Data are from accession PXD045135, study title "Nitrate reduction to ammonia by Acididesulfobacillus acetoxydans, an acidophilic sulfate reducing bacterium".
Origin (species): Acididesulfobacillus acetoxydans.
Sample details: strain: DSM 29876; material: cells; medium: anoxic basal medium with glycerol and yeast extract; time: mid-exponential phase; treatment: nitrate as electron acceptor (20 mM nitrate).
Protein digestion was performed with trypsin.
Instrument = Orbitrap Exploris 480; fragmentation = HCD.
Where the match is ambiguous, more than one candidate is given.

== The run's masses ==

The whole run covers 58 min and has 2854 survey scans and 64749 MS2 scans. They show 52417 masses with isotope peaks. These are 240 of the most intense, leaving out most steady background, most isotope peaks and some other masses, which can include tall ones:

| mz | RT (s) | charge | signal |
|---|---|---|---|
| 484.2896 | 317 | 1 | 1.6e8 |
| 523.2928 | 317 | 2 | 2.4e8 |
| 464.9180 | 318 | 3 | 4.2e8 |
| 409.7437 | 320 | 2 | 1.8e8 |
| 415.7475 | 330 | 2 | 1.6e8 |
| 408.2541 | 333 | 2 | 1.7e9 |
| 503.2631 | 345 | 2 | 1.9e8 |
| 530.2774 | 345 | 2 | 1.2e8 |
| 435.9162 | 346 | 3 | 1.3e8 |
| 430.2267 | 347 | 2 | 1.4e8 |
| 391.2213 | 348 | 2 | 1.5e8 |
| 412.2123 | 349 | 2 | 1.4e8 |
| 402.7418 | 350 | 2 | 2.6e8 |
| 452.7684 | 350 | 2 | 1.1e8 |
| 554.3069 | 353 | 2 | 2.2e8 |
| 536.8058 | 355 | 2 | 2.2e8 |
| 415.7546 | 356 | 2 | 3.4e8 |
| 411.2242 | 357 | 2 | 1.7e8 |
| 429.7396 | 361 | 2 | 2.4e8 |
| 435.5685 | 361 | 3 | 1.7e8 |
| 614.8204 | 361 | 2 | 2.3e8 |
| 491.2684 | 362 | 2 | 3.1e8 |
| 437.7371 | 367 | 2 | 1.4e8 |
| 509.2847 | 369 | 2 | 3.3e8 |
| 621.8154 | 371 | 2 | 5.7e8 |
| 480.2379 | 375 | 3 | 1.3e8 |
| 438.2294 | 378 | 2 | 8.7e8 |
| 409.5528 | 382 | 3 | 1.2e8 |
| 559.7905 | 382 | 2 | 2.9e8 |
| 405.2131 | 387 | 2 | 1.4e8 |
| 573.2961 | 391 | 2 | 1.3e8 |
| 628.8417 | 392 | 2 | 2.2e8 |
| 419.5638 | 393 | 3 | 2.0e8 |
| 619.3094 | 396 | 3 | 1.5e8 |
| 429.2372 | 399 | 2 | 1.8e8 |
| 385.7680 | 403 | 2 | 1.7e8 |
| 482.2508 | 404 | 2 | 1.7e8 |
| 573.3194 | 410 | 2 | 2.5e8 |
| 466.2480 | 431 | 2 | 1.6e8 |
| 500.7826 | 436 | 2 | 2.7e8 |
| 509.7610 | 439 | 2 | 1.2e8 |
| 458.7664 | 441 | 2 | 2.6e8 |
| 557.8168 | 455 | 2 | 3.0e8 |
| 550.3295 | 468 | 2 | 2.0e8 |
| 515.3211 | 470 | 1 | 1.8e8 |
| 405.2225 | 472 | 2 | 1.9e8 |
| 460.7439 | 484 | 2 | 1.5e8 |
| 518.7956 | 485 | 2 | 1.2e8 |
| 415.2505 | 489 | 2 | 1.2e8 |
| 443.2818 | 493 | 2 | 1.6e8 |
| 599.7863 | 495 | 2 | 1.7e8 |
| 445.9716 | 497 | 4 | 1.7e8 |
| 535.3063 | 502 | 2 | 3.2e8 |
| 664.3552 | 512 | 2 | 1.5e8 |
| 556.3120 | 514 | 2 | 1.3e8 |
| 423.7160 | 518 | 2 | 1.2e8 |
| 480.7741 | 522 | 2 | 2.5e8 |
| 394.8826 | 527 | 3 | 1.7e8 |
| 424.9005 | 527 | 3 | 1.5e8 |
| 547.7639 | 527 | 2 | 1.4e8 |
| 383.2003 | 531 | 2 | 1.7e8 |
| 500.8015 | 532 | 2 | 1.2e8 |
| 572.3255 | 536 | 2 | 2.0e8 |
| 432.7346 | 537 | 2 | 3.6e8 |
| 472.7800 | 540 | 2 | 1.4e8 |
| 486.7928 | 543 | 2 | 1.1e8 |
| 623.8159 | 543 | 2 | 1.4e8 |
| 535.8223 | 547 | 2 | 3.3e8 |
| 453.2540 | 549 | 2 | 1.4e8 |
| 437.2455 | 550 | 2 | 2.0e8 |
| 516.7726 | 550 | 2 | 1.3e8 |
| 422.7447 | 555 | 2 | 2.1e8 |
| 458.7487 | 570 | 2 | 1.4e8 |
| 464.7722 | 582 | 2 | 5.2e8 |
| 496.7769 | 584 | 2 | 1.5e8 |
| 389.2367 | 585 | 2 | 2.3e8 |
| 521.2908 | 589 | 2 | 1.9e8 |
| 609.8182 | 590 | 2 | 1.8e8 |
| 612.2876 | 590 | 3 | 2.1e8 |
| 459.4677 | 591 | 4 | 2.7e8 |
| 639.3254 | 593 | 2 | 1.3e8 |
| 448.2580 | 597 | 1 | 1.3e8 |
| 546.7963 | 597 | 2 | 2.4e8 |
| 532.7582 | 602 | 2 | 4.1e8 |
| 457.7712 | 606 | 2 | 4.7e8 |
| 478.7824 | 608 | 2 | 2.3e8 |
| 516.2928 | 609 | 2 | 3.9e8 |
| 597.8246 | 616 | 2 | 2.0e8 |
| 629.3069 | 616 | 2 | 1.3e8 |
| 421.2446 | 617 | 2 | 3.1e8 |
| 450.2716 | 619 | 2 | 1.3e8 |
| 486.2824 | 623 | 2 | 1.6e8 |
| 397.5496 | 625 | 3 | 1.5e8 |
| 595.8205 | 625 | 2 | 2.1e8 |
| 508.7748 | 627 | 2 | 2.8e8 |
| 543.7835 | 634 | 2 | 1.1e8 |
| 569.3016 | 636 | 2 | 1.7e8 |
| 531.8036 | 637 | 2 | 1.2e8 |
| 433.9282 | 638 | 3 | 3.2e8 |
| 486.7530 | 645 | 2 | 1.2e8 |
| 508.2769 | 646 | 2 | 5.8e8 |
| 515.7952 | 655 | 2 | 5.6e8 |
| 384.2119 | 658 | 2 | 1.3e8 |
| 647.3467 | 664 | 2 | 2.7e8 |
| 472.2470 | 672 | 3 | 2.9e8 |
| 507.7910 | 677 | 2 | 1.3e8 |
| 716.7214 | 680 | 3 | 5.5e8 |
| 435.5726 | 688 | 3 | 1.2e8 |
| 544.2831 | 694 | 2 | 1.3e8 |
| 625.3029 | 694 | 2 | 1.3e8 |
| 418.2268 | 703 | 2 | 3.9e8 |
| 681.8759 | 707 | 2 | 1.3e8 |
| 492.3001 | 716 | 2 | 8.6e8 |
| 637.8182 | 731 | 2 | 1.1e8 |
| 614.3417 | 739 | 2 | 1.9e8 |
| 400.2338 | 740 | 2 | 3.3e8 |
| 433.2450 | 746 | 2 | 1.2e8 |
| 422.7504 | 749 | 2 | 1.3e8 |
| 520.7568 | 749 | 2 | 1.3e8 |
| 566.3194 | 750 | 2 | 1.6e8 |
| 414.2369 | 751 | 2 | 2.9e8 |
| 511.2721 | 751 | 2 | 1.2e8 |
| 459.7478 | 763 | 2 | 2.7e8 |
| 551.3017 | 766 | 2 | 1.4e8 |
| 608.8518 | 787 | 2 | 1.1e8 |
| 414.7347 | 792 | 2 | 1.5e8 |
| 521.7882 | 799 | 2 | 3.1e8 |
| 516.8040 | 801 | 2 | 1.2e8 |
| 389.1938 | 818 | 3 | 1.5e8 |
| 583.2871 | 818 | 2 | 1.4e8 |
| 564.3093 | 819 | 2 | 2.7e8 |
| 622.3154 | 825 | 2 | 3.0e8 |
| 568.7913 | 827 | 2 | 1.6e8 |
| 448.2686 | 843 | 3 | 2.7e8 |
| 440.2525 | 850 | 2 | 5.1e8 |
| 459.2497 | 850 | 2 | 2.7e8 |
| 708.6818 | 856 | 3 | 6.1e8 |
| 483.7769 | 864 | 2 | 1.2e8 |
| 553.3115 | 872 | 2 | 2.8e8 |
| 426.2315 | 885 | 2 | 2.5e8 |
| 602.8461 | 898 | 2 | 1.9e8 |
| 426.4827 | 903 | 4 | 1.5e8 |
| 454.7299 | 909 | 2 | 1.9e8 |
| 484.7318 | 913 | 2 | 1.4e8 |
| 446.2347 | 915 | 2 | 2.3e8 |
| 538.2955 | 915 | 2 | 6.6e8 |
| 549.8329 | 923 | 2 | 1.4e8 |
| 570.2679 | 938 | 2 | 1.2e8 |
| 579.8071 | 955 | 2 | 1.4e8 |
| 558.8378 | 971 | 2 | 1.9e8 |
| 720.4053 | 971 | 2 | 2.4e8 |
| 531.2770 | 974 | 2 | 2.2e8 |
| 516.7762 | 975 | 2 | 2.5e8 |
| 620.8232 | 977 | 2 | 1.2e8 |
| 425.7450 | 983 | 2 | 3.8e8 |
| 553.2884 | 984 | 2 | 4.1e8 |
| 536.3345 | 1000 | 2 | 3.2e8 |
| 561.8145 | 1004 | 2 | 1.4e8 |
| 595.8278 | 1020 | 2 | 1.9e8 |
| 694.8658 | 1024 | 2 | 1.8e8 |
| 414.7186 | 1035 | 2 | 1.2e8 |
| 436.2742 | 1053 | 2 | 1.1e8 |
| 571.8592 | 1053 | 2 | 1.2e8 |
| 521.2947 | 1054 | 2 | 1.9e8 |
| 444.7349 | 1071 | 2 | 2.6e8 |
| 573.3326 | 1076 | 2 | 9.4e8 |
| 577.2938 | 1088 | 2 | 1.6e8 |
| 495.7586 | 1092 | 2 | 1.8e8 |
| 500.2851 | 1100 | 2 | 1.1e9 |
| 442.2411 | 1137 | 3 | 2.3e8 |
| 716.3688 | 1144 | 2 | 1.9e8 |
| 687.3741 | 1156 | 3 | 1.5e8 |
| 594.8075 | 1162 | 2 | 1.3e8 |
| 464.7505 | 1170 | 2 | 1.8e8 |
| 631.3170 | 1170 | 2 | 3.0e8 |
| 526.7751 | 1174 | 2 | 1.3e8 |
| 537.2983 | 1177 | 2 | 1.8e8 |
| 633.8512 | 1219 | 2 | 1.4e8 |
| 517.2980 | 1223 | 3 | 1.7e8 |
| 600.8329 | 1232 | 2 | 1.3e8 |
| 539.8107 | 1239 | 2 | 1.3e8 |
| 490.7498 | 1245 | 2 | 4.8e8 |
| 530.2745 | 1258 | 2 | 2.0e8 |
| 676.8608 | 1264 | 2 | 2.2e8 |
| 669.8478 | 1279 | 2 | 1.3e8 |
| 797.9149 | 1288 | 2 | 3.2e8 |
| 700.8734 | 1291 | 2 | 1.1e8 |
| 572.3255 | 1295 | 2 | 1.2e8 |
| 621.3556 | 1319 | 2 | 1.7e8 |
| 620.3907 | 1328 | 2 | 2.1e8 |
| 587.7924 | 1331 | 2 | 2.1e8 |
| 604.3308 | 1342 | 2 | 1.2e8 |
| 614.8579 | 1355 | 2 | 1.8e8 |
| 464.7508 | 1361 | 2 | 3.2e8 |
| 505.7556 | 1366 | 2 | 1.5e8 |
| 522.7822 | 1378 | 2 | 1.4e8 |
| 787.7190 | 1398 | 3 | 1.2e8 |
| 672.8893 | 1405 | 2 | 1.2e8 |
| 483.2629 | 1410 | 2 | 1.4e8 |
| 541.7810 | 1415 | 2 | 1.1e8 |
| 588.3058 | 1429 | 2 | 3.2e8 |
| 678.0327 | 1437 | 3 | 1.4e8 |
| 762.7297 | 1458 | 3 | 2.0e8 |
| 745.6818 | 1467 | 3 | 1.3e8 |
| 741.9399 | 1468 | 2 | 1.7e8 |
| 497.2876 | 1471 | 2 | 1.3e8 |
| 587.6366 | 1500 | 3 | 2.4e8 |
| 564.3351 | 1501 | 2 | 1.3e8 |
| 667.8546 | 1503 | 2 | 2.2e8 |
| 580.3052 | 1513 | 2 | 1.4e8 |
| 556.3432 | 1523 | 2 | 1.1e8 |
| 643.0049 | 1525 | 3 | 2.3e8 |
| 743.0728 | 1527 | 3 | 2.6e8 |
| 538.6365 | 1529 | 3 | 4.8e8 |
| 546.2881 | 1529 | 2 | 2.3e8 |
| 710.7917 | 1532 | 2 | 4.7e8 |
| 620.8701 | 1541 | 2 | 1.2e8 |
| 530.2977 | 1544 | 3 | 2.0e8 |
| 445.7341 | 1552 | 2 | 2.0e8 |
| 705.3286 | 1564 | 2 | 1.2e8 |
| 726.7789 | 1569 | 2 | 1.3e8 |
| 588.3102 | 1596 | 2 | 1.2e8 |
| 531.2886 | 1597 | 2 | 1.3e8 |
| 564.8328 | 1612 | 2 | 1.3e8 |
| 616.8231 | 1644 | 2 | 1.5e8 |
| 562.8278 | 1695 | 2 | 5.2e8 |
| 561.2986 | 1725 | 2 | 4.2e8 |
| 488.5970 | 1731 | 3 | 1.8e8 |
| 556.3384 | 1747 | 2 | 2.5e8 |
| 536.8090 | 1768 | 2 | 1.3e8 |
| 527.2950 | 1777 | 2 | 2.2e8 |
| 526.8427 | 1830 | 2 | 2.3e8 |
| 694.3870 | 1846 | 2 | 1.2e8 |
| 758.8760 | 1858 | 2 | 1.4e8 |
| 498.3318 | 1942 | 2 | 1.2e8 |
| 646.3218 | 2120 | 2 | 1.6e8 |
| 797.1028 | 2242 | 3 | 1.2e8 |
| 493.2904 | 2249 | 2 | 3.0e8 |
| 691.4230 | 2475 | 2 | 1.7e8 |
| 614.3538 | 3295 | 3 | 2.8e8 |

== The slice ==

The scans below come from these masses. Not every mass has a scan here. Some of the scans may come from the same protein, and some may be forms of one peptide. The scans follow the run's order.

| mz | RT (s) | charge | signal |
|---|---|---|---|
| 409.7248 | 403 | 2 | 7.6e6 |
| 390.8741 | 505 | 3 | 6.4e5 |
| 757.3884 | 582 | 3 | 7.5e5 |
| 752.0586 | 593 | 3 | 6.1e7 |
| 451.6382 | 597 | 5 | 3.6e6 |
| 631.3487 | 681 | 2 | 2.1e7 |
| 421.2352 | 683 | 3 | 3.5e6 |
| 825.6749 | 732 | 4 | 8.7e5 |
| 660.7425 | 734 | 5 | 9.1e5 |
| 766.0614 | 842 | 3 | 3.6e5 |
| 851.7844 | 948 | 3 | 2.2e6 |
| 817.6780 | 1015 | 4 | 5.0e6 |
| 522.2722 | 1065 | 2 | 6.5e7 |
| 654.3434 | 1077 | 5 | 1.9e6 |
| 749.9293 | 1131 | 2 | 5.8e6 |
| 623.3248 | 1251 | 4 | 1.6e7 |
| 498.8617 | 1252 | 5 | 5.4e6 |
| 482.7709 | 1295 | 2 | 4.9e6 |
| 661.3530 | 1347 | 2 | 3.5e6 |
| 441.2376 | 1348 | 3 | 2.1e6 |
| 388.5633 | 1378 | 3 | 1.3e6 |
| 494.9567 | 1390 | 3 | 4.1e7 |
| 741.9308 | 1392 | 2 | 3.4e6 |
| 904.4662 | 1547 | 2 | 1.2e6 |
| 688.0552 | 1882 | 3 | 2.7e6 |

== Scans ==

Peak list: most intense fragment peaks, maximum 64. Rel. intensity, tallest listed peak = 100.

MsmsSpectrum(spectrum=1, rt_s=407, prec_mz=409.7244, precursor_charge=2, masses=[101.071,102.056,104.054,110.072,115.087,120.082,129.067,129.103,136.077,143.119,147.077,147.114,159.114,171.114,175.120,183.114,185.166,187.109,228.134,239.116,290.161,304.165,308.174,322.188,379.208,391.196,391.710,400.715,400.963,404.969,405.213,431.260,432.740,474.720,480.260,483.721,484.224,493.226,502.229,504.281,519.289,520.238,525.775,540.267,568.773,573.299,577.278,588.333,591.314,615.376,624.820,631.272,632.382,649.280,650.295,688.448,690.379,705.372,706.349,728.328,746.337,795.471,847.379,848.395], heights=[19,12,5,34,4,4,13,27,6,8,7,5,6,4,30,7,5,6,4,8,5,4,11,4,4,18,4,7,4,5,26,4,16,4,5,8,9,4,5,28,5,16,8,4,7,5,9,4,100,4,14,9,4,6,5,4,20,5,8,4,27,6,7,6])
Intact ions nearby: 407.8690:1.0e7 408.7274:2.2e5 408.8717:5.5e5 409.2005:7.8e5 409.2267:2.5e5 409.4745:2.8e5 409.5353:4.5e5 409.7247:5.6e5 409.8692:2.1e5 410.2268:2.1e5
Possible identities:
1) GAVSVTER | 99%
Peak annotations:
y(5)+: 591.314
y(1)+: 175.120
y(4)+: 504.281
y(3)+: 405.213
y(6)+: 690.379
a(2)+: 101.071
b(2)+: 129.067
immonium E: 102.056
precursor-H2O++: 400.715
y(5)-H2O+: 573.299
b(3)+: 228.134
y(2)+: 304.165
Probable co-eluting peptide: AGIHTPEESER [z=3] - y(3)+ 391.196, b(5)+ 480.260, y(4)+ 520.238, y(5)+ 649.280, y(6)+ 746.337, y(7)+ 847.379

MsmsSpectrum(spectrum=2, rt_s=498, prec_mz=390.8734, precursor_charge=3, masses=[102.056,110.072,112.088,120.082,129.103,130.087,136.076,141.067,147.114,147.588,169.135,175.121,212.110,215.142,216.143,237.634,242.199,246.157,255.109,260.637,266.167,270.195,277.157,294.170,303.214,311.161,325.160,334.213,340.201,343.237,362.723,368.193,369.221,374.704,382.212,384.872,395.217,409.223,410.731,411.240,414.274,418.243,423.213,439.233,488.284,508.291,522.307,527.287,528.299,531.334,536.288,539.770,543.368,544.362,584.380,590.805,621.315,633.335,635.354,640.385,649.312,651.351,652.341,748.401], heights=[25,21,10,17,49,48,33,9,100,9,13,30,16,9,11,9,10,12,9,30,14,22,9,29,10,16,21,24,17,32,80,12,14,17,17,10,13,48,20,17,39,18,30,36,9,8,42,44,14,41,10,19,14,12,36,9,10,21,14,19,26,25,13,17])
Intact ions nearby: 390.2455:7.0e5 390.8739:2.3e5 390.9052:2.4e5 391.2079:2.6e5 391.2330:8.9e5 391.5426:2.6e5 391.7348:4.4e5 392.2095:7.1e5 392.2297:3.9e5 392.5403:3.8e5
Possible identities:
1) RHEPEIYAR | 99%
Peak annotations:
y(3)+: 409.223
y(4)+: 522.307
y(7)++: 439.233
immonium Y: 136.076
y(1)+: 175.121
b(4)++: 260.637
b(3)+: 423.213
b(2)+: 294.170
b(5)+: 649.312
y(5)+: 651.351
immonium E: 102.056
immonium H: 110.072
b(5)++: 325.160
y(5)-H2O+: 633.335
y(6)++: 374.704
y(6)+: 748.401
b(3)++: 212.110
a(3)+: 395.217
y(2)+: 246.157
immonium R-NH3: 112.088
a(5)+: 621.315
precursor-H2O+++: 384.872
b(2)++: 147.588

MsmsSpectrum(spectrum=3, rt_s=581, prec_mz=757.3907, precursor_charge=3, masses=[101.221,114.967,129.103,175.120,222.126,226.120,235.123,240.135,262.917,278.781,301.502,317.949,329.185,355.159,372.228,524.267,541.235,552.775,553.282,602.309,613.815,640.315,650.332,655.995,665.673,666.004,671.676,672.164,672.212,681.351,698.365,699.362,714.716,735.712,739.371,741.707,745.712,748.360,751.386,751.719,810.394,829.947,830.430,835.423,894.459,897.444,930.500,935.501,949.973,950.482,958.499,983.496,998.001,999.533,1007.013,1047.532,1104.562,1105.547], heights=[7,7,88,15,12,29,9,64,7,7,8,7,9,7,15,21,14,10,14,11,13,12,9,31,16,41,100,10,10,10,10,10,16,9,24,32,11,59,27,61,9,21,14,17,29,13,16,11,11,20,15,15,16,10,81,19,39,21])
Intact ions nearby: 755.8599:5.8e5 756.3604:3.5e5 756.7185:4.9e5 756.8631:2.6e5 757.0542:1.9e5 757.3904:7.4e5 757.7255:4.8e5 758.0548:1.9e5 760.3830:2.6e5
Possible identities:
1) EKPQEGEVVAVGPGKM(ox)EKGER | 90%
Peak annotations:
y(19)+++: 671.676
y(19)++: 1007.013
b(2)-H2O+: 240.135
precursor-NH3+++: 751.719
y(10)+: 1104.562
y(17)++: 894.459
precursor-H2O+++: 751.386
y(16)++: 829.947
y(9)++: 524.267
y(8)+: 950.482
y(9)+: 1047.532
y(19)-H2O++: 998.001
y(18)++: 958.499
y(1)+: 175.120
b(8)+: 897.444
y(18)-NH3++: 949.973
y(11)++: 602.309
y(10)++: 552.775

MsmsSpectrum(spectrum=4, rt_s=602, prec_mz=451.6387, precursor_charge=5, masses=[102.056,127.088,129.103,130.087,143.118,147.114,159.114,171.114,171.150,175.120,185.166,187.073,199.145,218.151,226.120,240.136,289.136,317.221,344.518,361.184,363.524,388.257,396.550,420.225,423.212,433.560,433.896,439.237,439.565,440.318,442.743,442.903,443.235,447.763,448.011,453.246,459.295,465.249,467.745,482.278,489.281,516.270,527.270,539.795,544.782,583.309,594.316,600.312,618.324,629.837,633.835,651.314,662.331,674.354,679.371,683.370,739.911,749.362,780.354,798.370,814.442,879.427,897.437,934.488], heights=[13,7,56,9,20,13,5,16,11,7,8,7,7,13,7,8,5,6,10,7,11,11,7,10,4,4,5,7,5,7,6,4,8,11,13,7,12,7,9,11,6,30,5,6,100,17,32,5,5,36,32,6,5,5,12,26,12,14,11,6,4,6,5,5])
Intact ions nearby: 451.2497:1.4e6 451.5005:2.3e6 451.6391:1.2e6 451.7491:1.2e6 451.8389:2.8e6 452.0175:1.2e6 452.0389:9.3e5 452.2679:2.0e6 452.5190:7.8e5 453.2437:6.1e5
Compared with scan 3, this peptide measures about 15.99 Da lighter. Shared peaks include that scan's b(8)+ and y(1)+. Shifted by that mass, divided by the ion's charge: scan 3's y(8)+ to 934.488, y(9)++ to 516.270, y(10)++ to 544.782, y(11)++ to 594.316.
Possible identities:
1) EKPQEGEVVAVGPGKMEKGER | 99%
Peak annotations:
y(10)++: 544.782
y(12)++: 629.837
y(11)++: 594.316
y(9)++: 516.270
int VA-CO: 143.118
int VA: 171.114
y(6)+: 749.362
a(1)+: 102.056
y(13)++: 679.371
b(7)-H2O+: 780.354
int VV-CO: 171.150
y(10)+++: 363.524
y(12)+++: 420.225
y(9)+++: 344.518
y(8)++: 467.745
b(2)-H2O+: 240.136
b(4)-H2O+: 465.249
int VV: 199.145
y(11)+++: 396.550
int PQ: 226.120
y(13)+++: 453.246
y(7)++: 439.237
y(1)+: 175.120
y(3)+: 361.184
int EG: 187.073
b(6)-H2O+: 651.314
b(8)-H2O+: 879.427
b(7)+: 798.370
y(4)+: 489.281
y(5)+: 618.324
b(8)+: 897.437
y(8)+: 934.488
y(5)-H2O+: 600.312

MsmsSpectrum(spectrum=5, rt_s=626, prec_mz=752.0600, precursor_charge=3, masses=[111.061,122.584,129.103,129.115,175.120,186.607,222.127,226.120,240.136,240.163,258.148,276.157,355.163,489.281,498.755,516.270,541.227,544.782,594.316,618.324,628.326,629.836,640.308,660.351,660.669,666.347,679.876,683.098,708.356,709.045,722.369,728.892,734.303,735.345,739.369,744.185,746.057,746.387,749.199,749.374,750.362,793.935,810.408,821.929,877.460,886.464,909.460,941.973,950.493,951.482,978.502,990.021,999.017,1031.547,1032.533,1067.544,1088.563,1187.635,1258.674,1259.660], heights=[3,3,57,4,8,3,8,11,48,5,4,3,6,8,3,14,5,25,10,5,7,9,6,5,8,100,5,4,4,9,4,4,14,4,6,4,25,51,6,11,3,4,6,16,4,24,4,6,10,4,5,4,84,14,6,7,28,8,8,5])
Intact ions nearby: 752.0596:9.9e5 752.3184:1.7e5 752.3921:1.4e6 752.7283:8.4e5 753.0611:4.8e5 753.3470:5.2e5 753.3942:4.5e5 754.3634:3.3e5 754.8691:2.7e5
Same neutral mass as scan 4, in a different charge state and at about the same time. The peaks in common include that scan's y(1)+, y(4)+, y(5)+, y(6)+, y(9)++, y(10)++, y(11)++ and y(12)++.
Possible identities:
1) EKPQEGEVVAVGPGKMEKGER | 99%
Peak annotations:
y(19)+++: 666.347
y(19)++: 999.017
precursor-NH3+++: 746.387
b(2)-H2O+: 240.136
y(10)+: 1088.563
y(10)++: 544.782
precursor-H2O+++: 746.057
y(17)++: 886.464
y(16)++: 821.929
y(9)+: 1031.547
y(9)++: 516.270
y(6)+: 749.374
int PQ: 226.120
y(11)++: 594.316
y(18)++: 950.493
y(12)++: 629.836
y(20)+++: 709.045
y(4)+: 489.281
y(11)+: 1187.635
y(1)+: 175.120
y(12)+: 1258.674
b(10)+: 1067.544
b(16)-NH3++: 810.408
y(18)-NH3++: 941.973
int PQE: 355.163
int PQEGE: 541.227
b(9)-H2O+: 978.502
y(5)+: 618.324
immonium R: 129.115
y(14)++: 728.892
y(19)-H2O++: 990.021
b(2)+: 258.148
y(7)+: 877.460
b(9)++: 498.755

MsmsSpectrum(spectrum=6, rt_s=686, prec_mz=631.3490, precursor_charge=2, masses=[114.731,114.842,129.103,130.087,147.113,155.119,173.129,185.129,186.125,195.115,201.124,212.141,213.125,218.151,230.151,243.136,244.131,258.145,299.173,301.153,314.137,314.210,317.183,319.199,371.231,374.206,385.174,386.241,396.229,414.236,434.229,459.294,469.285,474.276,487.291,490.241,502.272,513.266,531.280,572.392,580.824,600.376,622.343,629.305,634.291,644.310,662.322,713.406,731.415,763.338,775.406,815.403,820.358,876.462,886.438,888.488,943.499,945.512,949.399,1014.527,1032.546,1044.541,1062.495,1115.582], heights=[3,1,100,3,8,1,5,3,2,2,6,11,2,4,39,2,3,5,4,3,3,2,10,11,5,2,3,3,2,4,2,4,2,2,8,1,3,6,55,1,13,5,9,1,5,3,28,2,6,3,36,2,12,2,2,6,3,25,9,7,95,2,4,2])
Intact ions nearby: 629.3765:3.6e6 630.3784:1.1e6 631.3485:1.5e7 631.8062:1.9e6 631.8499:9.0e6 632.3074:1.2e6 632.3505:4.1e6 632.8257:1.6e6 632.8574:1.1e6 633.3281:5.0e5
Possible identities:
1) TKSGIIMPDTAK | 99%
Peak annotations:
y(1)-H2O+: 129.103
y(10)+: 1032.546
y(5)+: 531.280
b(2)+: 230.151
y(7)+: 775.406
y(6)+: 662.322
y(9)+: 945.512
y(11)++: 580.824
y(3)+: 319.199
b(2)-H2O+: 212.141
b(3)+: 317.183
precursor-H2O++: 622.343
y(1)+: 147.113
b(5)+: 487.291
y(10)-H2O+: 1014.527
b(7)+: 731.415
y(8)+: 888.488
y(2)-NH3+: 201.124
y(5)-H2O+: 513.266
int SGII: 371.231
int SGI: 258.145
b(6)+: 600.376
y(2)+: 218.151
a(5)+: 459.294
b(3)-H2O+: 299.173
y(6)-H2O+: 644.310
int PDTA: 385.174
int PDT: 314.137
int KSGI: 386.241
y(1)-NH3+: 130.087
b(9)+: 943.499
b(4)+: 374.206
b(2)-NH3+: 213.125
y(4)+: 434.229
b(11)+: 1115.582
b(10)+: 1044.541
b(5)-H2O+: 469.285
b(7)-H2O+: 713.406
Probable co-eluting peptide: SLLEGEGSSGGGGR [z=2] - b(3)+ 314.210, y(6)+ 490.241, y(8)+ 634.291, y(9)+ 763.338, y(10)+ 820.358, y(11)+ 949.399

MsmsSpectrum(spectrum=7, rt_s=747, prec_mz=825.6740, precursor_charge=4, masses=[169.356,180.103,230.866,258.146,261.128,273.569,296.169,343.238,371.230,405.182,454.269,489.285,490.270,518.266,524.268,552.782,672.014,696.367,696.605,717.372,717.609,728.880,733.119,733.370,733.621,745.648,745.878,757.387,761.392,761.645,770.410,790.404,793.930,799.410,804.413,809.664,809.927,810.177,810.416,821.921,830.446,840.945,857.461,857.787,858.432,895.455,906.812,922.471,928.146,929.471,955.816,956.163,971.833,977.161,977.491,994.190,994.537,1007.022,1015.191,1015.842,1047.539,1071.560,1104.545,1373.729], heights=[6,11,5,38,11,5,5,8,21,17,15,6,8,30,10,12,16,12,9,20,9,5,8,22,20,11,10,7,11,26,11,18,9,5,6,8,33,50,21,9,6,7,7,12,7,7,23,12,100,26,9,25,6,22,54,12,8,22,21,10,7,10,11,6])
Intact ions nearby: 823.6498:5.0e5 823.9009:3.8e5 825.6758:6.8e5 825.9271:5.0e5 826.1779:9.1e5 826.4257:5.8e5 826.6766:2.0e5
Against scan 3, the neutral mass is about 1029.52 Da heavier. Shared peaks include that scan's y(9)+, y(9)++, y(10)+, y(10)++ and y(19)++.
Possible identities:
1) SGIIM(ox)PDTAKEKPQEGEVVAVGPGKM(ox)EKGER | 90%
Peak annotations:
y(26)+++: 928.146
y(27)+++ isotope: 977.491
b(3)+: 258.146
b(5)+: 518.266
y(28)++++ isotope: 761.645
y(27)+++: 977.161
y(19)++: 1007.022
b(4)+: 371.230
int KM(ox)E: 405.182
b(5)-CH4SO+: 454.269
y(10)++: 552.782
y(28)++++: 761.392
y(10)+: 1104.545
y(30)+++: 1071.560
y(9)++: 524.268
a(4)+: 343.238
a(5)+: 490.270
y(9)+: 1047.539
y(21)+++: 757.387
y(24)+++: 857.461
y(13)+: 1373.729
y(4)+: 489.285

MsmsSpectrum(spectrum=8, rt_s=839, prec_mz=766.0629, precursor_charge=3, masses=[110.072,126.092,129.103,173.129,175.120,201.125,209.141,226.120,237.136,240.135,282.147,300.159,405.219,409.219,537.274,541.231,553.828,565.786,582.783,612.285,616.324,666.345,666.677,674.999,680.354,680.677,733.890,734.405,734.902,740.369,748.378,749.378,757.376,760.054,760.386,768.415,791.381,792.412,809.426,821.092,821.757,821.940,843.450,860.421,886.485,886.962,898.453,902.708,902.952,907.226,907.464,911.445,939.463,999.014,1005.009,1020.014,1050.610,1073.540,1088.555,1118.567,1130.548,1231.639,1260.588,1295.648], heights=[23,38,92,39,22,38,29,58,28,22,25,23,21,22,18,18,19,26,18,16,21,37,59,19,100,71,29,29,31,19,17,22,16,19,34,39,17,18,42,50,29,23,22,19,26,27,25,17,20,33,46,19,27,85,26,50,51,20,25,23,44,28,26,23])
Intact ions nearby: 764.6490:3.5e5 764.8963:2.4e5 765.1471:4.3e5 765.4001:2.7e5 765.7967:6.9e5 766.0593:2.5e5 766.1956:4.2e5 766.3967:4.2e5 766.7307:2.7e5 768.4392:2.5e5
Against scan 5, the neutral mass is about 42.01 Da heavier. The peaks in common include that scan's y(1)+. Shifted by that mass, divided by the ion's charge: that scan's y(6)+ to 791.381, y(9)+ to 1073.540, y(9)++ to 537.274, y(10)+ to 1130.548, y(10)++ to 565.786.
Possible identities:
1) EKPQEGEVVAVGPGKMEK(ac)GER | 80%
2) EKPQEGEVVAVGPGK(ac)MEKGER | 10%
Peak annotations for the leading candidate:
b(14)-H2O++: 680.354
y(19)++: 1020.014
y(17)++: 907.464
y(10)+: 1130.548
immonium K(ac)-NH3: 126.092
precursor-NH3+++: 760.386
y(10)++: 565.786
y(17)-H2O++: 898.453
y(1)+: 175.120
b(2)-H2O+: 240.135
y(9)+: 1073.540
precursor-H2O+++: 760.054
y(9)++: 537.274
y(6)+: 791.381

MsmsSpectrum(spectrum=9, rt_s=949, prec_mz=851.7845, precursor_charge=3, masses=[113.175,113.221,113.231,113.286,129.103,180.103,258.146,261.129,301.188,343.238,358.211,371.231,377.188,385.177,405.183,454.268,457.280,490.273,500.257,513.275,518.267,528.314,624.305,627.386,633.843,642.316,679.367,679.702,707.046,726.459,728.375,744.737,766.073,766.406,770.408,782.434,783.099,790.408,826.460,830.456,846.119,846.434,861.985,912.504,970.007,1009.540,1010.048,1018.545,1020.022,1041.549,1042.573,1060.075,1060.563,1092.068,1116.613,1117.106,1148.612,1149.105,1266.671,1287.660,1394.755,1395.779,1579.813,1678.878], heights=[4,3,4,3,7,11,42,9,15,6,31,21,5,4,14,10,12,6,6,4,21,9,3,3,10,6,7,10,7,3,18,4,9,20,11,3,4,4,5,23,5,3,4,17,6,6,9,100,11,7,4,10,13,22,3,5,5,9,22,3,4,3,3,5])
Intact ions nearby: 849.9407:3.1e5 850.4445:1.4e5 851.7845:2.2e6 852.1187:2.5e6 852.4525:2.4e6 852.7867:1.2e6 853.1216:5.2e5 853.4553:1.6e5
Compared with scan 7, the neutral mass is about 746.34 Da lighter. The peaks in common include scan 7's b(3)+, b(4)+ and b(5)+. Moved by the same mass, divided by the ion's charge: scan 7's y(10)+ to 358.211 (y(4)+ here), y(13)+ to 627.386 (y(7)+ here), y(19)++ to 633.843 (y(13)++ here).
Possible identities:
1) SGIIM(ox)PDTAKEKPQEGEVVAVGPGK | 99%
Peak annotations:
y(20)++: 1018.545
b(3)+: 258.146
y(4)+: 358.211
precursor-CH4SO+++: 830.456
y(21)++: 1092.068
y(13)+: 1266.671
b(4)+: 371.231
b(5)+: 518.267
y(22)+++ isotope: 766.406
y(10)+: 912.504
y(3)+: 301.188
y(5)+: 457.280
y(13)++: 633.843
b(5)-CH4SO+: 454.268
int IM(ox): 261.129
y(22)+++: 766.073
y(22)++ isotope: 1149.105
y(6)+: 528.314
y(20)-NH3++: 1010.048
y(11)+: 1041.549
y(1)-H2O+: 129.103
a(5)+: 490.273
y(20)-H2O++: 1009.540
int PDTAKE: 642.316
b(5)-H2O+: 500.257
y(19)++: 970.007
a(4)+: 343.238
y(22)++: 1148.612
y(16)++: 826.460
precursor-NH3+++: 846.119
y(17)++: 861.985
y(14)+: 1394.755
int PDTA: 385.177
y(7)+: 627.386
b(12)+: 1287.660
y(8)+: 726.459

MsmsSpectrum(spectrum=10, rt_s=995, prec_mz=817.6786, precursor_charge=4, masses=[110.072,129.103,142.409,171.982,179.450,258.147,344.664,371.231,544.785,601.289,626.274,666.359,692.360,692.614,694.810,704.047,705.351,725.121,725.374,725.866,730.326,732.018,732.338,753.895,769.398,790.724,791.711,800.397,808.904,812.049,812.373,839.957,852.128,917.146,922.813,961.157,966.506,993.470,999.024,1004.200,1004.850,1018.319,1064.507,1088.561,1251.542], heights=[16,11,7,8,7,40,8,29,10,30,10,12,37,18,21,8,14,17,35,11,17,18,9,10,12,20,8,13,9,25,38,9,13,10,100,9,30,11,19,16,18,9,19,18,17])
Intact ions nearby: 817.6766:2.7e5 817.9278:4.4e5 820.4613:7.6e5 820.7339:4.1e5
Against scan 7, the neutral mass is about 31.98 Da lighter. Shared peaks include scan 7's b(3)+ and b(4)+. Shifted by that mass, divided by the ion's charge: scan 7's y(27)+++ to 966.506.
Possible identities:
1) SGIIMPDTAKEKPQEGEVVAVGPGKMEKGER | 60%
Peak annotations:
y(26)+++: 922.813
b(3)+: 258.147
y(5)-NH3+: 601.289
y(27)+++: 966.506
b(4)+: 371.231
y(19)++: 999.024
y(10)+: 1088.561
y(28)+++: 1004.200
y(24)+++: 852.128
y(19)+++: 666.359
y(10)++: 544.785
y(6)-NH3+: 732.338

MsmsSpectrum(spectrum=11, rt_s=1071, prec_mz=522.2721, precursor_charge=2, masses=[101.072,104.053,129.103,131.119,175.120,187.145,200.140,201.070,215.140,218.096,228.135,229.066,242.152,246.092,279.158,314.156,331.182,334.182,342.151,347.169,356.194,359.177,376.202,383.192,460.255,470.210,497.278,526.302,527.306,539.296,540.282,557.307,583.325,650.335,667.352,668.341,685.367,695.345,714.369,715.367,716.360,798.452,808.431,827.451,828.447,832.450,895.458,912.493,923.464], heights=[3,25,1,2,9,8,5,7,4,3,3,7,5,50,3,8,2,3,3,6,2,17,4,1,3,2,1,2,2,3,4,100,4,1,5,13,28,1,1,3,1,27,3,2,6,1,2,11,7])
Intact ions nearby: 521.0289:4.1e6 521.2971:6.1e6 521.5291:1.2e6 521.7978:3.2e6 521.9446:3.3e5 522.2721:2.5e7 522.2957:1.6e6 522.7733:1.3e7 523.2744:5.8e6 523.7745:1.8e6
Possible identities:
1) MNIQPLGDR | 99%
Peak annotations:
y(5)+: 557.307
b(2)+: 246.092
y(6)+: 685.367
y(7)+: 798.452
immonium M: 104.053
b(3)+: 359.177
y(6)-NH3+: 668.341
y(8)+: 912.493
y(1)+: 175.120
b(2)-NH3+: 229.066
y(3)+: 347.169
int IQ: 242.152
y(6)-H2O+: 667.352
int NI-CO: 200.140
y(5)-NH3+: 540.282
y(6)-H2O++: 334.182
int NI: 228.135
y(5)++: 279.158
y(5)-H2O+: 539.296
a(2)+: 218.096
b(3)-NH3+: 342.151
y(4)+: 460.255
immonium Q: 101.072
int NIQ: 356.194
b(4)-NH3+: 470.210
a(3)+: 331.182
int PLGD: 383.192
Probable co-eluting peptide: TILMGPPGAGK [z=2] - b(2)+ 215.140, y(6)+ 526.302, y(7)+ 583.325, y(8)+ 714.369, y(9)+ 827.451

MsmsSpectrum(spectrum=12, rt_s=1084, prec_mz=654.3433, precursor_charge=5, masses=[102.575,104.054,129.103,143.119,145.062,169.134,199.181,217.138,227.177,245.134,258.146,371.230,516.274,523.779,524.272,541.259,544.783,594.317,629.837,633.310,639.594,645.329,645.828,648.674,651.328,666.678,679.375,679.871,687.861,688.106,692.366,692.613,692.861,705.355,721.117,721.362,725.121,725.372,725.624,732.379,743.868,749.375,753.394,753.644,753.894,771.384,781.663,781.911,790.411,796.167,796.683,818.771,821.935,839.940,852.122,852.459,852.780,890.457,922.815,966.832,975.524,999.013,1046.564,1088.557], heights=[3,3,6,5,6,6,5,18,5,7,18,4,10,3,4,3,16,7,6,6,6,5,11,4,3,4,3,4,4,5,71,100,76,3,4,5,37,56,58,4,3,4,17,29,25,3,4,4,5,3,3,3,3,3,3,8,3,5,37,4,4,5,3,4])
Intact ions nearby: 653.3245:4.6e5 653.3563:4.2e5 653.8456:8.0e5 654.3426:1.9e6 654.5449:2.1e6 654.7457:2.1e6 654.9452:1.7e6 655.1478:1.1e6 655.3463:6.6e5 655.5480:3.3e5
Relative to scan 5, this peptide measures about 1013.52 Da heavier. Recurring here: scan 5's y(6)+, y(9)++, y(10)+, y(10)++, y(11)++, y(12)++, y(16)++ and y(19)++.
Possible identities:
1) SGIIMPDTAKEKPQEGEVVAVGPGKMEKGER | 90%
Peak annotations:
y(26)+++: 922.815
b(3)+: 258.146
y(10)++: 544.783
y(9)++: 516.274
y(24)+++ isotope: 852.459
y(11)++: 594.317
b(2)+: 145.062
y(12)++: 629.837
y(25)+++: 890.457
y(19)++: 999.013
b(4)+: 371.230
y(10)+: 1088.557
y(13)++ isotope: 679.871
y(6)+: 749.375
y(24)+++: 852.122
y(16)++: 821.935
y(13)++: 679.375
immonium M: 104.054

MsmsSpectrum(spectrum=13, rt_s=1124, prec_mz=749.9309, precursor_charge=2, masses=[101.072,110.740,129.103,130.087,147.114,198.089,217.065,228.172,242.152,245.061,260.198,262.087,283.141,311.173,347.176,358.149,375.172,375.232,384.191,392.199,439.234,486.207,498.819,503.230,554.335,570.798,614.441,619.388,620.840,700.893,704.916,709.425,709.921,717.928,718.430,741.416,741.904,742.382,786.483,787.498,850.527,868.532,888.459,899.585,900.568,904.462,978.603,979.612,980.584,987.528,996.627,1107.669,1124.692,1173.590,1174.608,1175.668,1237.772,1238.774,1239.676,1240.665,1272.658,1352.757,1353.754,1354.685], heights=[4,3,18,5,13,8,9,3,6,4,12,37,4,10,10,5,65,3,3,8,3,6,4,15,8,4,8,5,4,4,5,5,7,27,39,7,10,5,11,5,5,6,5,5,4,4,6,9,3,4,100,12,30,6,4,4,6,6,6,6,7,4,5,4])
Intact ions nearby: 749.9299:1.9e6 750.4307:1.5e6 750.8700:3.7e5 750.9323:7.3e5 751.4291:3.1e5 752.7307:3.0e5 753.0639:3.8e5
Possible identities:
1) M(ox)NIQPLGDRVVIK | 99%
Peak annotations:
y(9)+: 996.627
b(3)+: 375.172
precursor-CH4SO++ isotope: 718.430
b(2)+: 262.087
y(10)+: 1124.692
precursor-CH4SO++: 717.928
y(1)-H2O+: 129.103
b(4)+: 503.230
y(1)+: 147.114
y(10)-NH3+: 1107.669
y(2)+: 260.198
y(7)+: 786.483
b(3)-CH4SO+: 311.173
a(3)+: 347.176
y(9)-NH3+: 979.612
b(2)-CH4SO+: 198.089
y(5)+: 614.441
y(10)-NH3++: 554.335
precursor-NH3++: 741.416
y(11)+ isotope: 1238.774
y(11)+: 1237.772
y(9)-H2O+: 978.603
b(4)-NH3+: 486.207
b(11)+: 1239.676
int IQ: 242.152
y(8)+: 899.585
b(12)+ isotope: 1353.754
y(1)-NH3+: 130.087
b(3)-NH3+: 358.149
y(11)++: 619.388
immonium Q: 101.072
b(11)-CH4SO+: 1175.668
b(2)-NH3+: 245.061
b(12)+: 1352.757
b(10)++: 570.798
y(9)++: 498.819
b(4)-CH4SO+: 439.234
Probable co-eluting peptide: VKVGEVTAALNGEGR [z=2] - b(2)+ 228.172, y(9)+ 888.459, y(10)+ 987.528, y(12)+ 1173.590, y(13)+ 1272.658

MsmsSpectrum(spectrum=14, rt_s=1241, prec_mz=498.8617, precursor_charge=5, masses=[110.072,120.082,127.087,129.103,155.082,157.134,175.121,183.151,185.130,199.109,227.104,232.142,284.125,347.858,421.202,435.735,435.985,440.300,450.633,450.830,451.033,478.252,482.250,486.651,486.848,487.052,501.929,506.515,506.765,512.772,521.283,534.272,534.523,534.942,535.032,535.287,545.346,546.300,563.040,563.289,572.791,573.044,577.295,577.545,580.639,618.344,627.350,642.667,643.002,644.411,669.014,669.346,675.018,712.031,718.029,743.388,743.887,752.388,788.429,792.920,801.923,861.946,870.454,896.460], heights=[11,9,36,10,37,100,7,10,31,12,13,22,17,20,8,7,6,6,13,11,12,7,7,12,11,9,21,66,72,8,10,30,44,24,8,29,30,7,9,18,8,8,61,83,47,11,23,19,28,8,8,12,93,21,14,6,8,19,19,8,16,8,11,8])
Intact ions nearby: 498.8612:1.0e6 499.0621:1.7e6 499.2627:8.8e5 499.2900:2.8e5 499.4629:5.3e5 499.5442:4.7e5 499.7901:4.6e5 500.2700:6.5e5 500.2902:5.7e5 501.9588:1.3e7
Possible identities:
1) ALGPEPWHVAYVEPSRRPTDGR | 99%
Peak annotations:
a(2)+: 157.134
y(17)+++: 675.018
y(10)-NH3++: 577.295
y(15)+++: 580.639
int GP: 155.082
int GP-CO: 127.087
b(2)+: 185.130
y(16)+++ isotope: 643.002
y(2)+: 232.142
y(13)+++: 501.929
y(9)+++: 347.858
y(16)+++: 642.667
y(13)++: 752.388
int GPE: 284.125
y(14)++: 801.923
y(18)+++: 718.029
y(19)^5: 450.633
int PE: 227.104
int PT: 199.109
y(19)^5 2nd isotope: 451.033
immonium H: 110.072
y(15)++: 870.454
y(19)^5 isotope: 450.830
y(9)++: 521.283
y(14)-H2O++: 792.920
y(13)-NH3++: 743.887
y(15)-NH3++: 861.946
int PWH: 421.202
y(9)-NH3++: 512.772
y(12)+++: 478.252
y(1)+: 175.121
y(13)-H2O++: 743.388

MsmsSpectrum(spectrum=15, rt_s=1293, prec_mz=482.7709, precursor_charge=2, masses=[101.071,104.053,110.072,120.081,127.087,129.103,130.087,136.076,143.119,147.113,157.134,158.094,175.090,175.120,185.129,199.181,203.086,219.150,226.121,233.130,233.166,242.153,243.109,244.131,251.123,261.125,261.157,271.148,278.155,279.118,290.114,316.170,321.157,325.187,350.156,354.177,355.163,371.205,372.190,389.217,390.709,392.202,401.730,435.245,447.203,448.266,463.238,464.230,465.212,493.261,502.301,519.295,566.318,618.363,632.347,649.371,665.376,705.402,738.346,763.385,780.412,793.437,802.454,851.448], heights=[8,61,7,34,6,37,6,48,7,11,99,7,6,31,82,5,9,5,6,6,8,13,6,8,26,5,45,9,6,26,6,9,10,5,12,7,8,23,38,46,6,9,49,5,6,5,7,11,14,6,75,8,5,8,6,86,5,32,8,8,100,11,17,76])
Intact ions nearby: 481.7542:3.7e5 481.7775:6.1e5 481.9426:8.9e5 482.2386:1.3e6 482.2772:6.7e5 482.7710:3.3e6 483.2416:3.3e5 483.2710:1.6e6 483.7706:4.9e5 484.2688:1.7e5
Possible identities:
1) LAMFIQNK | 99%
Peak annotations:
y(6)+: 780.412
a(2)+: 157.134
y(5)+: 649.371
b(2)+: 185.129
y(7)+: 851.448
y(4)+: 502.301
immonium M: 104.053
y(3)+: 389.217
y(2)+: 261.157
y(3)-NH3+: 372.190
y(1)-H2O+: 129.103
immonium F: 120.081
int MF-CO: 251.123
int MF: 279.118
y(3)-H2O+: 371.205
int IQ: 242.153
int AMF: 350.156
y(1)+: 147.113
b(3)+: 316.170
int AM: 203.086
int MFI: 392.202
y(2)-NH3+: 244.131
immonium Q: 101.071
y(6)-NH3+: 763.385
b(4)+: 463.238
int QN: 243.109
int AM-CO: 175.090
y(6)++: 390.709
y(1)-NH3+: 130.087
y(5)-NH3+: 632.347
a(4)+: 435.245
y(5)++: 325.187
Probable co-eluting peptide: YPSVAGIMK [z=2] - b(2)+ 261.125, y(2)+ 278.155, y(5)+ 519.295, y(6)+ 618.363, y(7)+ 705.402, y(8)+ 802.454

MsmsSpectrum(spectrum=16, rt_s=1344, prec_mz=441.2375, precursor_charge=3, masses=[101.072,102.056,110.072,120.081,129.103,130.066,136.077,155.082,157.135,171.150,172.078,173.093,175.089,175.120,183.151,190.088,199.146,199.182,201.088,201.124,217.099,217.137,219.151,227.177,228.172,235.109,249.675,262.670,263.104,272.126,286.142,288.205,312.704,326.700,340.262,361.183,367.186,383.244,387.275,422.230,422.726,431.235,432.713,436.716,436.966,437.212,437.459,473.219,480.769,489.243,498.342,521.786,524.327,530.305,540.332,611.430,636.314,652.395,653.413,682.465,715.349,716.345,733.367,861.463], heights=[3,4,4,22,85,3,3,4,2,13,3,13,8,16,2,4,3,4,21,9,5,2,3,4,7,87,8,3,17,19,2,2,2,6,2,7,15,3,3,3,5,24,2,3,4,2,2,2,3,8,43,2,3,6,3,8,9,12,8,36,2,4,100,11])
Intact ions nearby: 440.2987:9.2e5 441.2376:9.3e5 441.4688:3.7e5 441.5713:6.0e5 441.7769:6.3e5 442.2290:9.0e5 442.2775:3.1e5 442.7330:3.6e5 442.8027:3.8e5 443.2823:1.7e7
Possible identities:
1) DFVVKPFQADR | 99%
Peak annotations:
y(6)+: 733.367
a(2)+: 235.109
y(7)++: 431.235
immonium F: 120.081
b(2)+: 263.104
y(1)+: 175.120
y(6)++: 367.186
int VV-CO: 171.150
y(7)+: 861.463
y(5)+: 636.314
y(4)+: 489.243
int VK: 228.172
y(3)+: 361.183
y(9)++: 530.305
y(7)-NH3++: 422.726
y(6)-NH3+: 716.345
immonium Q: 101.072
y(7)-H2O++: 422.230
int VV: 199.146
y(8)++: 480.769
y(9)-NH3++: 521.786
y(6)-H2O+: 715.349
Probable co-eluting peptide: AEALPLIR [z=2] - b(2)+ 201.088, b(3)+ 272.126, y(2)+ 288.205, y(4)+ 498.342, y(5)+ 611.430, y(6)+ 682.465

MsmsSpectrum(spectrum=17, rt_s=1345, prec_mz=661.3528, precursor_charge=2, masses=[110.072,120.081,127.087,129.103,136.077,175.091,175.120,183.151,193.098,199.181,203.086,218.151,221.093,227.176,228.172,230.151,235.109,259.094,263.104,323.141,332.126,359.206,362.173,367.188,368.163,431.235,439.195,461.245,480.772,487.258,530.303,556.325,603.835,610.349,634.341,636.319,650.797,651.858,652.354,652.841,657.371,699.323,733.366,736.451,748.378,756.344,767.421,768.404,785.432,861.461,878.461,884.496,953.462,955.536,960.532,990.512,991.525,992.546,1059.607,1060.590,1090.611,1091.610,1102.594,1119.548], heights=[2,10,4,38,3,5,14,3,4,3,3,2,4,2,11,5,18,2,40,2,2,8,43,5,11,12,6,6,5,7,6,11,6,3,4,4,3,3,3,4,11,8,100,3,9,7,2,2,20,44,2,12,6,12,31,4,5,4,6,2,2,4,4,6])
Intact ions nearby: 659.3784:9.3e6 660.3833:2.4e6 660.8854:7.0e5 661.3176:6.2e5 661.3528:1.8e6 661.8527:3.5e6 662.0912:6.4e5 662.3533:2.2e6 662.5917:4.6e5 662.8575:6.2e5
The same neutral mass as scan 16, at another charge and at about the same time. Recurring here: that scan's y(1)+, y(5)+, y(6)+, y(6)++, y(7)+, y(7)++, y(8)++ and y(9)++.
Possible identities:
1) DFVVKPFQADR | 99%
Peak annotations:
y(6)+: 733.366
y(7)+: 861.461
b(3)+: 362.173
b(2)+: 263.104
y(8)+: 960.532
a(2)+: 235.109
y(1)+: 175.120
y(7)++: 431.235
int VK: 228.172
immonium F: 120.081
y(10)++: 603.835
b(4)+: 461.245
y(9)++: 530.303
y(9)+: 1059.607
y(8)++: 480.772
y(6)++: 367.188
precursor-NH3++: 652.841
y(5)+: 636.319
precursor-H2O++: 652.354
Probable co-eluting peptide: GYFAVQTPQGVR [z=2] - b(2)+ 221.093, b(3)+ 368.163, y(5)+ 556.325, y(6)+ 657.371, y(7)+ 785.432, y(8)+ 884.496, y(9)+ 955.536

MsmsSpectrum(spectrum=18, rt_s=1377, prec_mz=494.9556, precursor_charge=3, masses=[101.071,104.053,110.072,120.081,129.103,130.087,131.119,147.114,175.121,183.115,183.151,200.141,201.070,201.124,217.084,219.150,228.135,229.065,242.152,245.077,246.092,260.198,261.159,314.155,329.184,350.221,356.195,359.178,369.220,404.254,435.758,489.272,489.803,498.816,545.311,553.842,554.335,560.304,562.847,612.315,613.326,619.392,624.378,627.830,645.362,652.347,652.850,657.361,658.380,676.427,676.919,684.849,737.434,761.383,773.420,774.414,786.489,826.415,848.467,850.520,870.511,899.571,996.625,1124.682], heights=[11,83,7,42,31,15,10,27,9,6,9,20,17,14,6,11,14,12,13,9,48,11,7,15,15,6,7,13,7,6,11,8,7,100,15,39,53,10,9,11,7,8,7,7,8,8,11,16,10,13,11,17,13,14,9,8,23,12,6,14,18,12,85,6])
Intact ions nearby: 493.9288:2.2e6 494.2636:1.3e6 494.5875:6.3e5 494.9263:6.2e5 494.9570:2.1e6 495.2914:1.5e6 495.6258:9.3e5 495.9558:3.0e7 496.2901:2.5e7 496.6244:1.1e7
Compared with scan 13, this peptide measures about 16.00 Da lighter. The peaks in common include scan 13's y(1)+, y(2)+, y(7)+, y(8)+, y(9)+, y(9)++, y(10)+ and y(11)++. Moved by the same mass: scan 13's b(2)+ to 246.092, b(3)+ to 359.178.
Possible identities:
1) MNIQPLGDRVVIK | 99%
Peak annotations:
y(9)++: 498.816
y(9)+: 996.625
immonium M: 104.053
y(10)-NH3++: 554.335
b(2)+: 246.092
y(10)-H2O++: 553.842
y(1)-H2O+: 129.103
y(1)+: 147.114
y(7)+: 786.489
int NI-CO: 200.141
y(1)-NH3+: 130.087
int NI: 228.135
int IQ: 242.152
b(3)+: 359.178
b(2)-NH3+: 229.065
y(8)+: 899.571
y(2)+: 260.198
immonium Q: 101.071
y(10)++: 562.847
y(11)++: 619.392
int NIQ: 356.195
y(10)+: 1124.682

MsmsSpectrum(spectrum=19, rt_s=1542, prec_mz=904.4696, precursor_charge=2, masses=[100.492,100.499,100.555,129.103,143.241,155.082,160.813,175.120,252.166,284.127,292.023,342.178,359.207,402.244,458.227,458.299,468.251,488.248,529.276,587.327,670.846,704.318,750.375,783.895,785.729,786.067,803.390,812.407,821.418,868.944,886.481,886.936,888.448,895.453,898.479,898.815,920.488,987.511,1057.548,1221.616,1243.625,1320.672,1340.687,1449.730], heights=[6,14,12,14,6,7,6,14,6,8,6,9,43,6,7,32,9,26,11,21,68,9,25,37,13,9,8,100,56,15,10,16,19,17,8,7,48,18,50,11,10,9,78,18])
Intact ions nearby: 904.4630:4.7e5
Possible identities:
1) ALGPEPWHVAYVEPSR | 99%
Peak annotations:
y(14)++: 812.407
y(11)+: 1340.687
y(11)++: 670.846
y(7)+: 821.418
y(9)+: 1057.548
y(8)+: 920.488
y(3)+: 359.207
y(13)++: 783.895
y(4)+: 488.248
y(6)+: 750.375
y(5)+: 587.327
b(8)+: 888.448
b(9)+: 987.511
b(13)+: 1449.730
precursor-H2O++: 895.453
y(15)++: 868.944
y(1)+: 175.120
y(9)++: 529.276
b(11)+: 1221.616
y(10)+: 1243.625
b(5)+: 468.251
b(12)+: 1320.672
y(3)-NH3+: 342.178
y(14)-H2O++: 803.390
int GPE: 284.127
int GP: 155.082

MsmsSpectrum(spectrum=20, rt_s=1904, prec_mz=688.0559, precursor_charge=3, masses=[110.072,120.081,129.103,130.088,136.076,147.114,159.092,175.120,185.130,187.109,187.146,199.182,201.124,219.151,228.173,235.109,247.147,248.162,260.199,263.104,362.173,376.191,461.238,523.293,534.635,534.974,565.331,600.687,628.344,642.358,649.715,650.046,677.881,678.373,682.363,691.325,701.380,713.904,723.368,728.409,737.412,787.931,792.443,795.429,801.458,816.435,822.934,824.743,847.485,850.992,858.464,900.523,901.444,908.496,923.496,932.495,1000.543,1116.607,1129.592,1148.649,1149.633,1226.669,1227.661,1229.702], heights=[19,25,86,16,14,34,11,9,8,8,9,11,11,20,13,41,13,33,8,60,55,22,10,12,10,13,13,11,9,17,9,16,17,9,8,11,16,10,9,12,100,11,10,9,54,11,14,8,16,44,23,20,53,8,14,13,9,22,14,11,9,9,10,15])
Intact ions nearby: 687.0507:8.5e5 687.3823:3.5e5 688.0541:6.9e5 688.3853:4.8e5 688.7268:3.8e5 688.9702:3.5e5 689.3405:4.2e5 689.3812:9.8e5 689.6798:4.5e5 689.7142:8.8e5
Relative to scan 17, the neutral mass is about 740.45 Da heavier. Recurring here: scan 17's b(2)+, b(3)+ and b(4)+. Shifted by that mass, divided by the ion's charge: that scan's y(6)++ to 737.412 (y(13)++ here), y(7)++ to 801.458 (y(14)++ here), y(8)++ to 850.992 (y(15)++ here), y(9)++ to 900.523 (y(16)++ here).
Possible identities:
1) DFVVKPFQADRVIEAVTK | 99%
Peak annotations:
y(13)++: 737.412
y(1)-H2O+: 129.103
b(2)+: 263.104
b(3)+: 362.173
y(14)++: 801.458
y(15)++: 850.992
a(2)+: 235.109
y(1)+: 147.114
y(2)+: 248.162
immonium F: 120.081
b(15)++: 858.464
int FV-CO: 219.151
y(16)++: 900.523
y(1)-NH3+: 130.088
y(11)+: 1229.702
int VK: 228.173
int FV: 247.147
y(13)-H2O++: 728.409
y(4)-NH3++: 201.124
y(16)+++: 600.687
b(7)-NH3+: 816.435
y(14)-H2O++: 792.443
b(4)+: 461.238

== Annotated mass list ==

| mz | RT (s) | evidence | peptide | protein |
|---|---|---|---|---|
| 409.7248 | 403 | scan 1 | GAVSVTER | glyQ |
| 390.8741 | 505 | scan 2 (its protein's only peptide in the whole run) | RHEPEIYAR | xylB (rests on one peptide) |
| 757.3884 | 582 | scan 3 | EKPQEGEVVAVGPGKM(ox)EKGER | groES |
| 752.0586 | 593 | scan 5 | EKPQEGEVVAVGPGKMEKGER | groES |
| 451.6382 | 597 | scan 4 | EKPQEGEVVAVGPGKMEKGER | groES |
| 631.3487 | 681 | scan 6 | TKSGIIMPDTAK | groES |
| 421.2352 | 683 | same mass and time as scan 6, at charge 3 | TKSGIIMPDTAK | groES |
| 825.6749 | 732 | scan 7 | SGIIM(ox)PDTAKEKPQEGEVVAVGPGKM(ox)EKGER | groES |
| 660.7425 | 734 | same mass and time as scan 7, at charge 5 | SGIIM(ox)PDTAKEKPQEGEVVAVGPGKM(ox)EKGER | groES |
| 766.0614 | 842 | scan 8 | EKPQEGEVVAVGPGKMEK(ac)GER (site uncertain) | groES |
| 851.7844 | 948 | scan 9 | SGIIM(ox)PDTAKEKPQEGEVVAVGPGK | groES |
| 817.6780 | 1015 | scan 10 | SGIIMPDTAKEKPQEGEVVAVGPGKMEKGER (uncertain) | groES, if the peptide is right |
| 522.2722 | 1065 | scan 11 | MNIQPLGDR | groES |
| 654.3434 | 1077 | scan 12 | SGIIMPDTAKEKPQEGEVVAVGPGKMEKGER | groES |
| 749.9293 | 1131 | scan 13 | M(ox)NIQPLGDRVVIK | groES |
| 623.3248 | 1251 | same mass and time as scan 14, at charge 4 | ALGPEPWHVAYVEPSRRPTDGR | glyQ |
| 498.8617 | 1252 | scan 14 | ALGPEPWHVAYVEPSRRPTDGR | glyQ |
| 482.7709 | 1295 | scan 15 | LAMFIQNK | glyQ |
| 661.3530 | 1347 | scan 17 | DFVVKPFQADR | Stage 0 sporulation protein A homolog (A0A8S0W9X6) |
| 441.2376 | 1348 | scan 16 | DFVVKPFQADR | Stage 0 sporulation protein A homolog (A0A8S0W9X6) |
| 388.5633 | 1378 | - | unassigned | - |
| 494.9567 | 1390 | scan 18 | MNIQPLGDRVVIK | groES |
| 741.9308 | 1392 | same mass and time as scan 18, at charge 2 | MNIQPLGDRVVIK | groES |
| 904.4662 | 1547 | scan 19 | ALGPEPWHVAYVEPSR | glyQ |
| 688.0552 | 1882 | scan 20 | DFVVKPFQADRVIEAVTK | Stage 0 sporulation protein A homolog (A0A8S0W9X6) |

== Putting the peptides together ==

- Scans 1, 14, 15 and 19: 4 peptides of Glycine--tRNA ligase alpha subunit (glyQ, A0A8S0WRR2). These scans cover residues 87-108, 209-216 and 295-302 of its 343 residues.
- Scans 3, 4, 5, 6, 7, 8, 9, 11, 12, 13 and 18: 6 peptides of Co-chaperonin GroES (groES, A0A8S0XB40). These scans cover residues 1-13 and 21-53 of its 94 residues. Scan 10 may belong here too.
- Scans 16, 17 and 20: 2 peptides of Stage 0 sporulation protein A homolog (DEACI_0261, A0A8S0W9X6). These scans cover residues 100-117 of its 120 residues.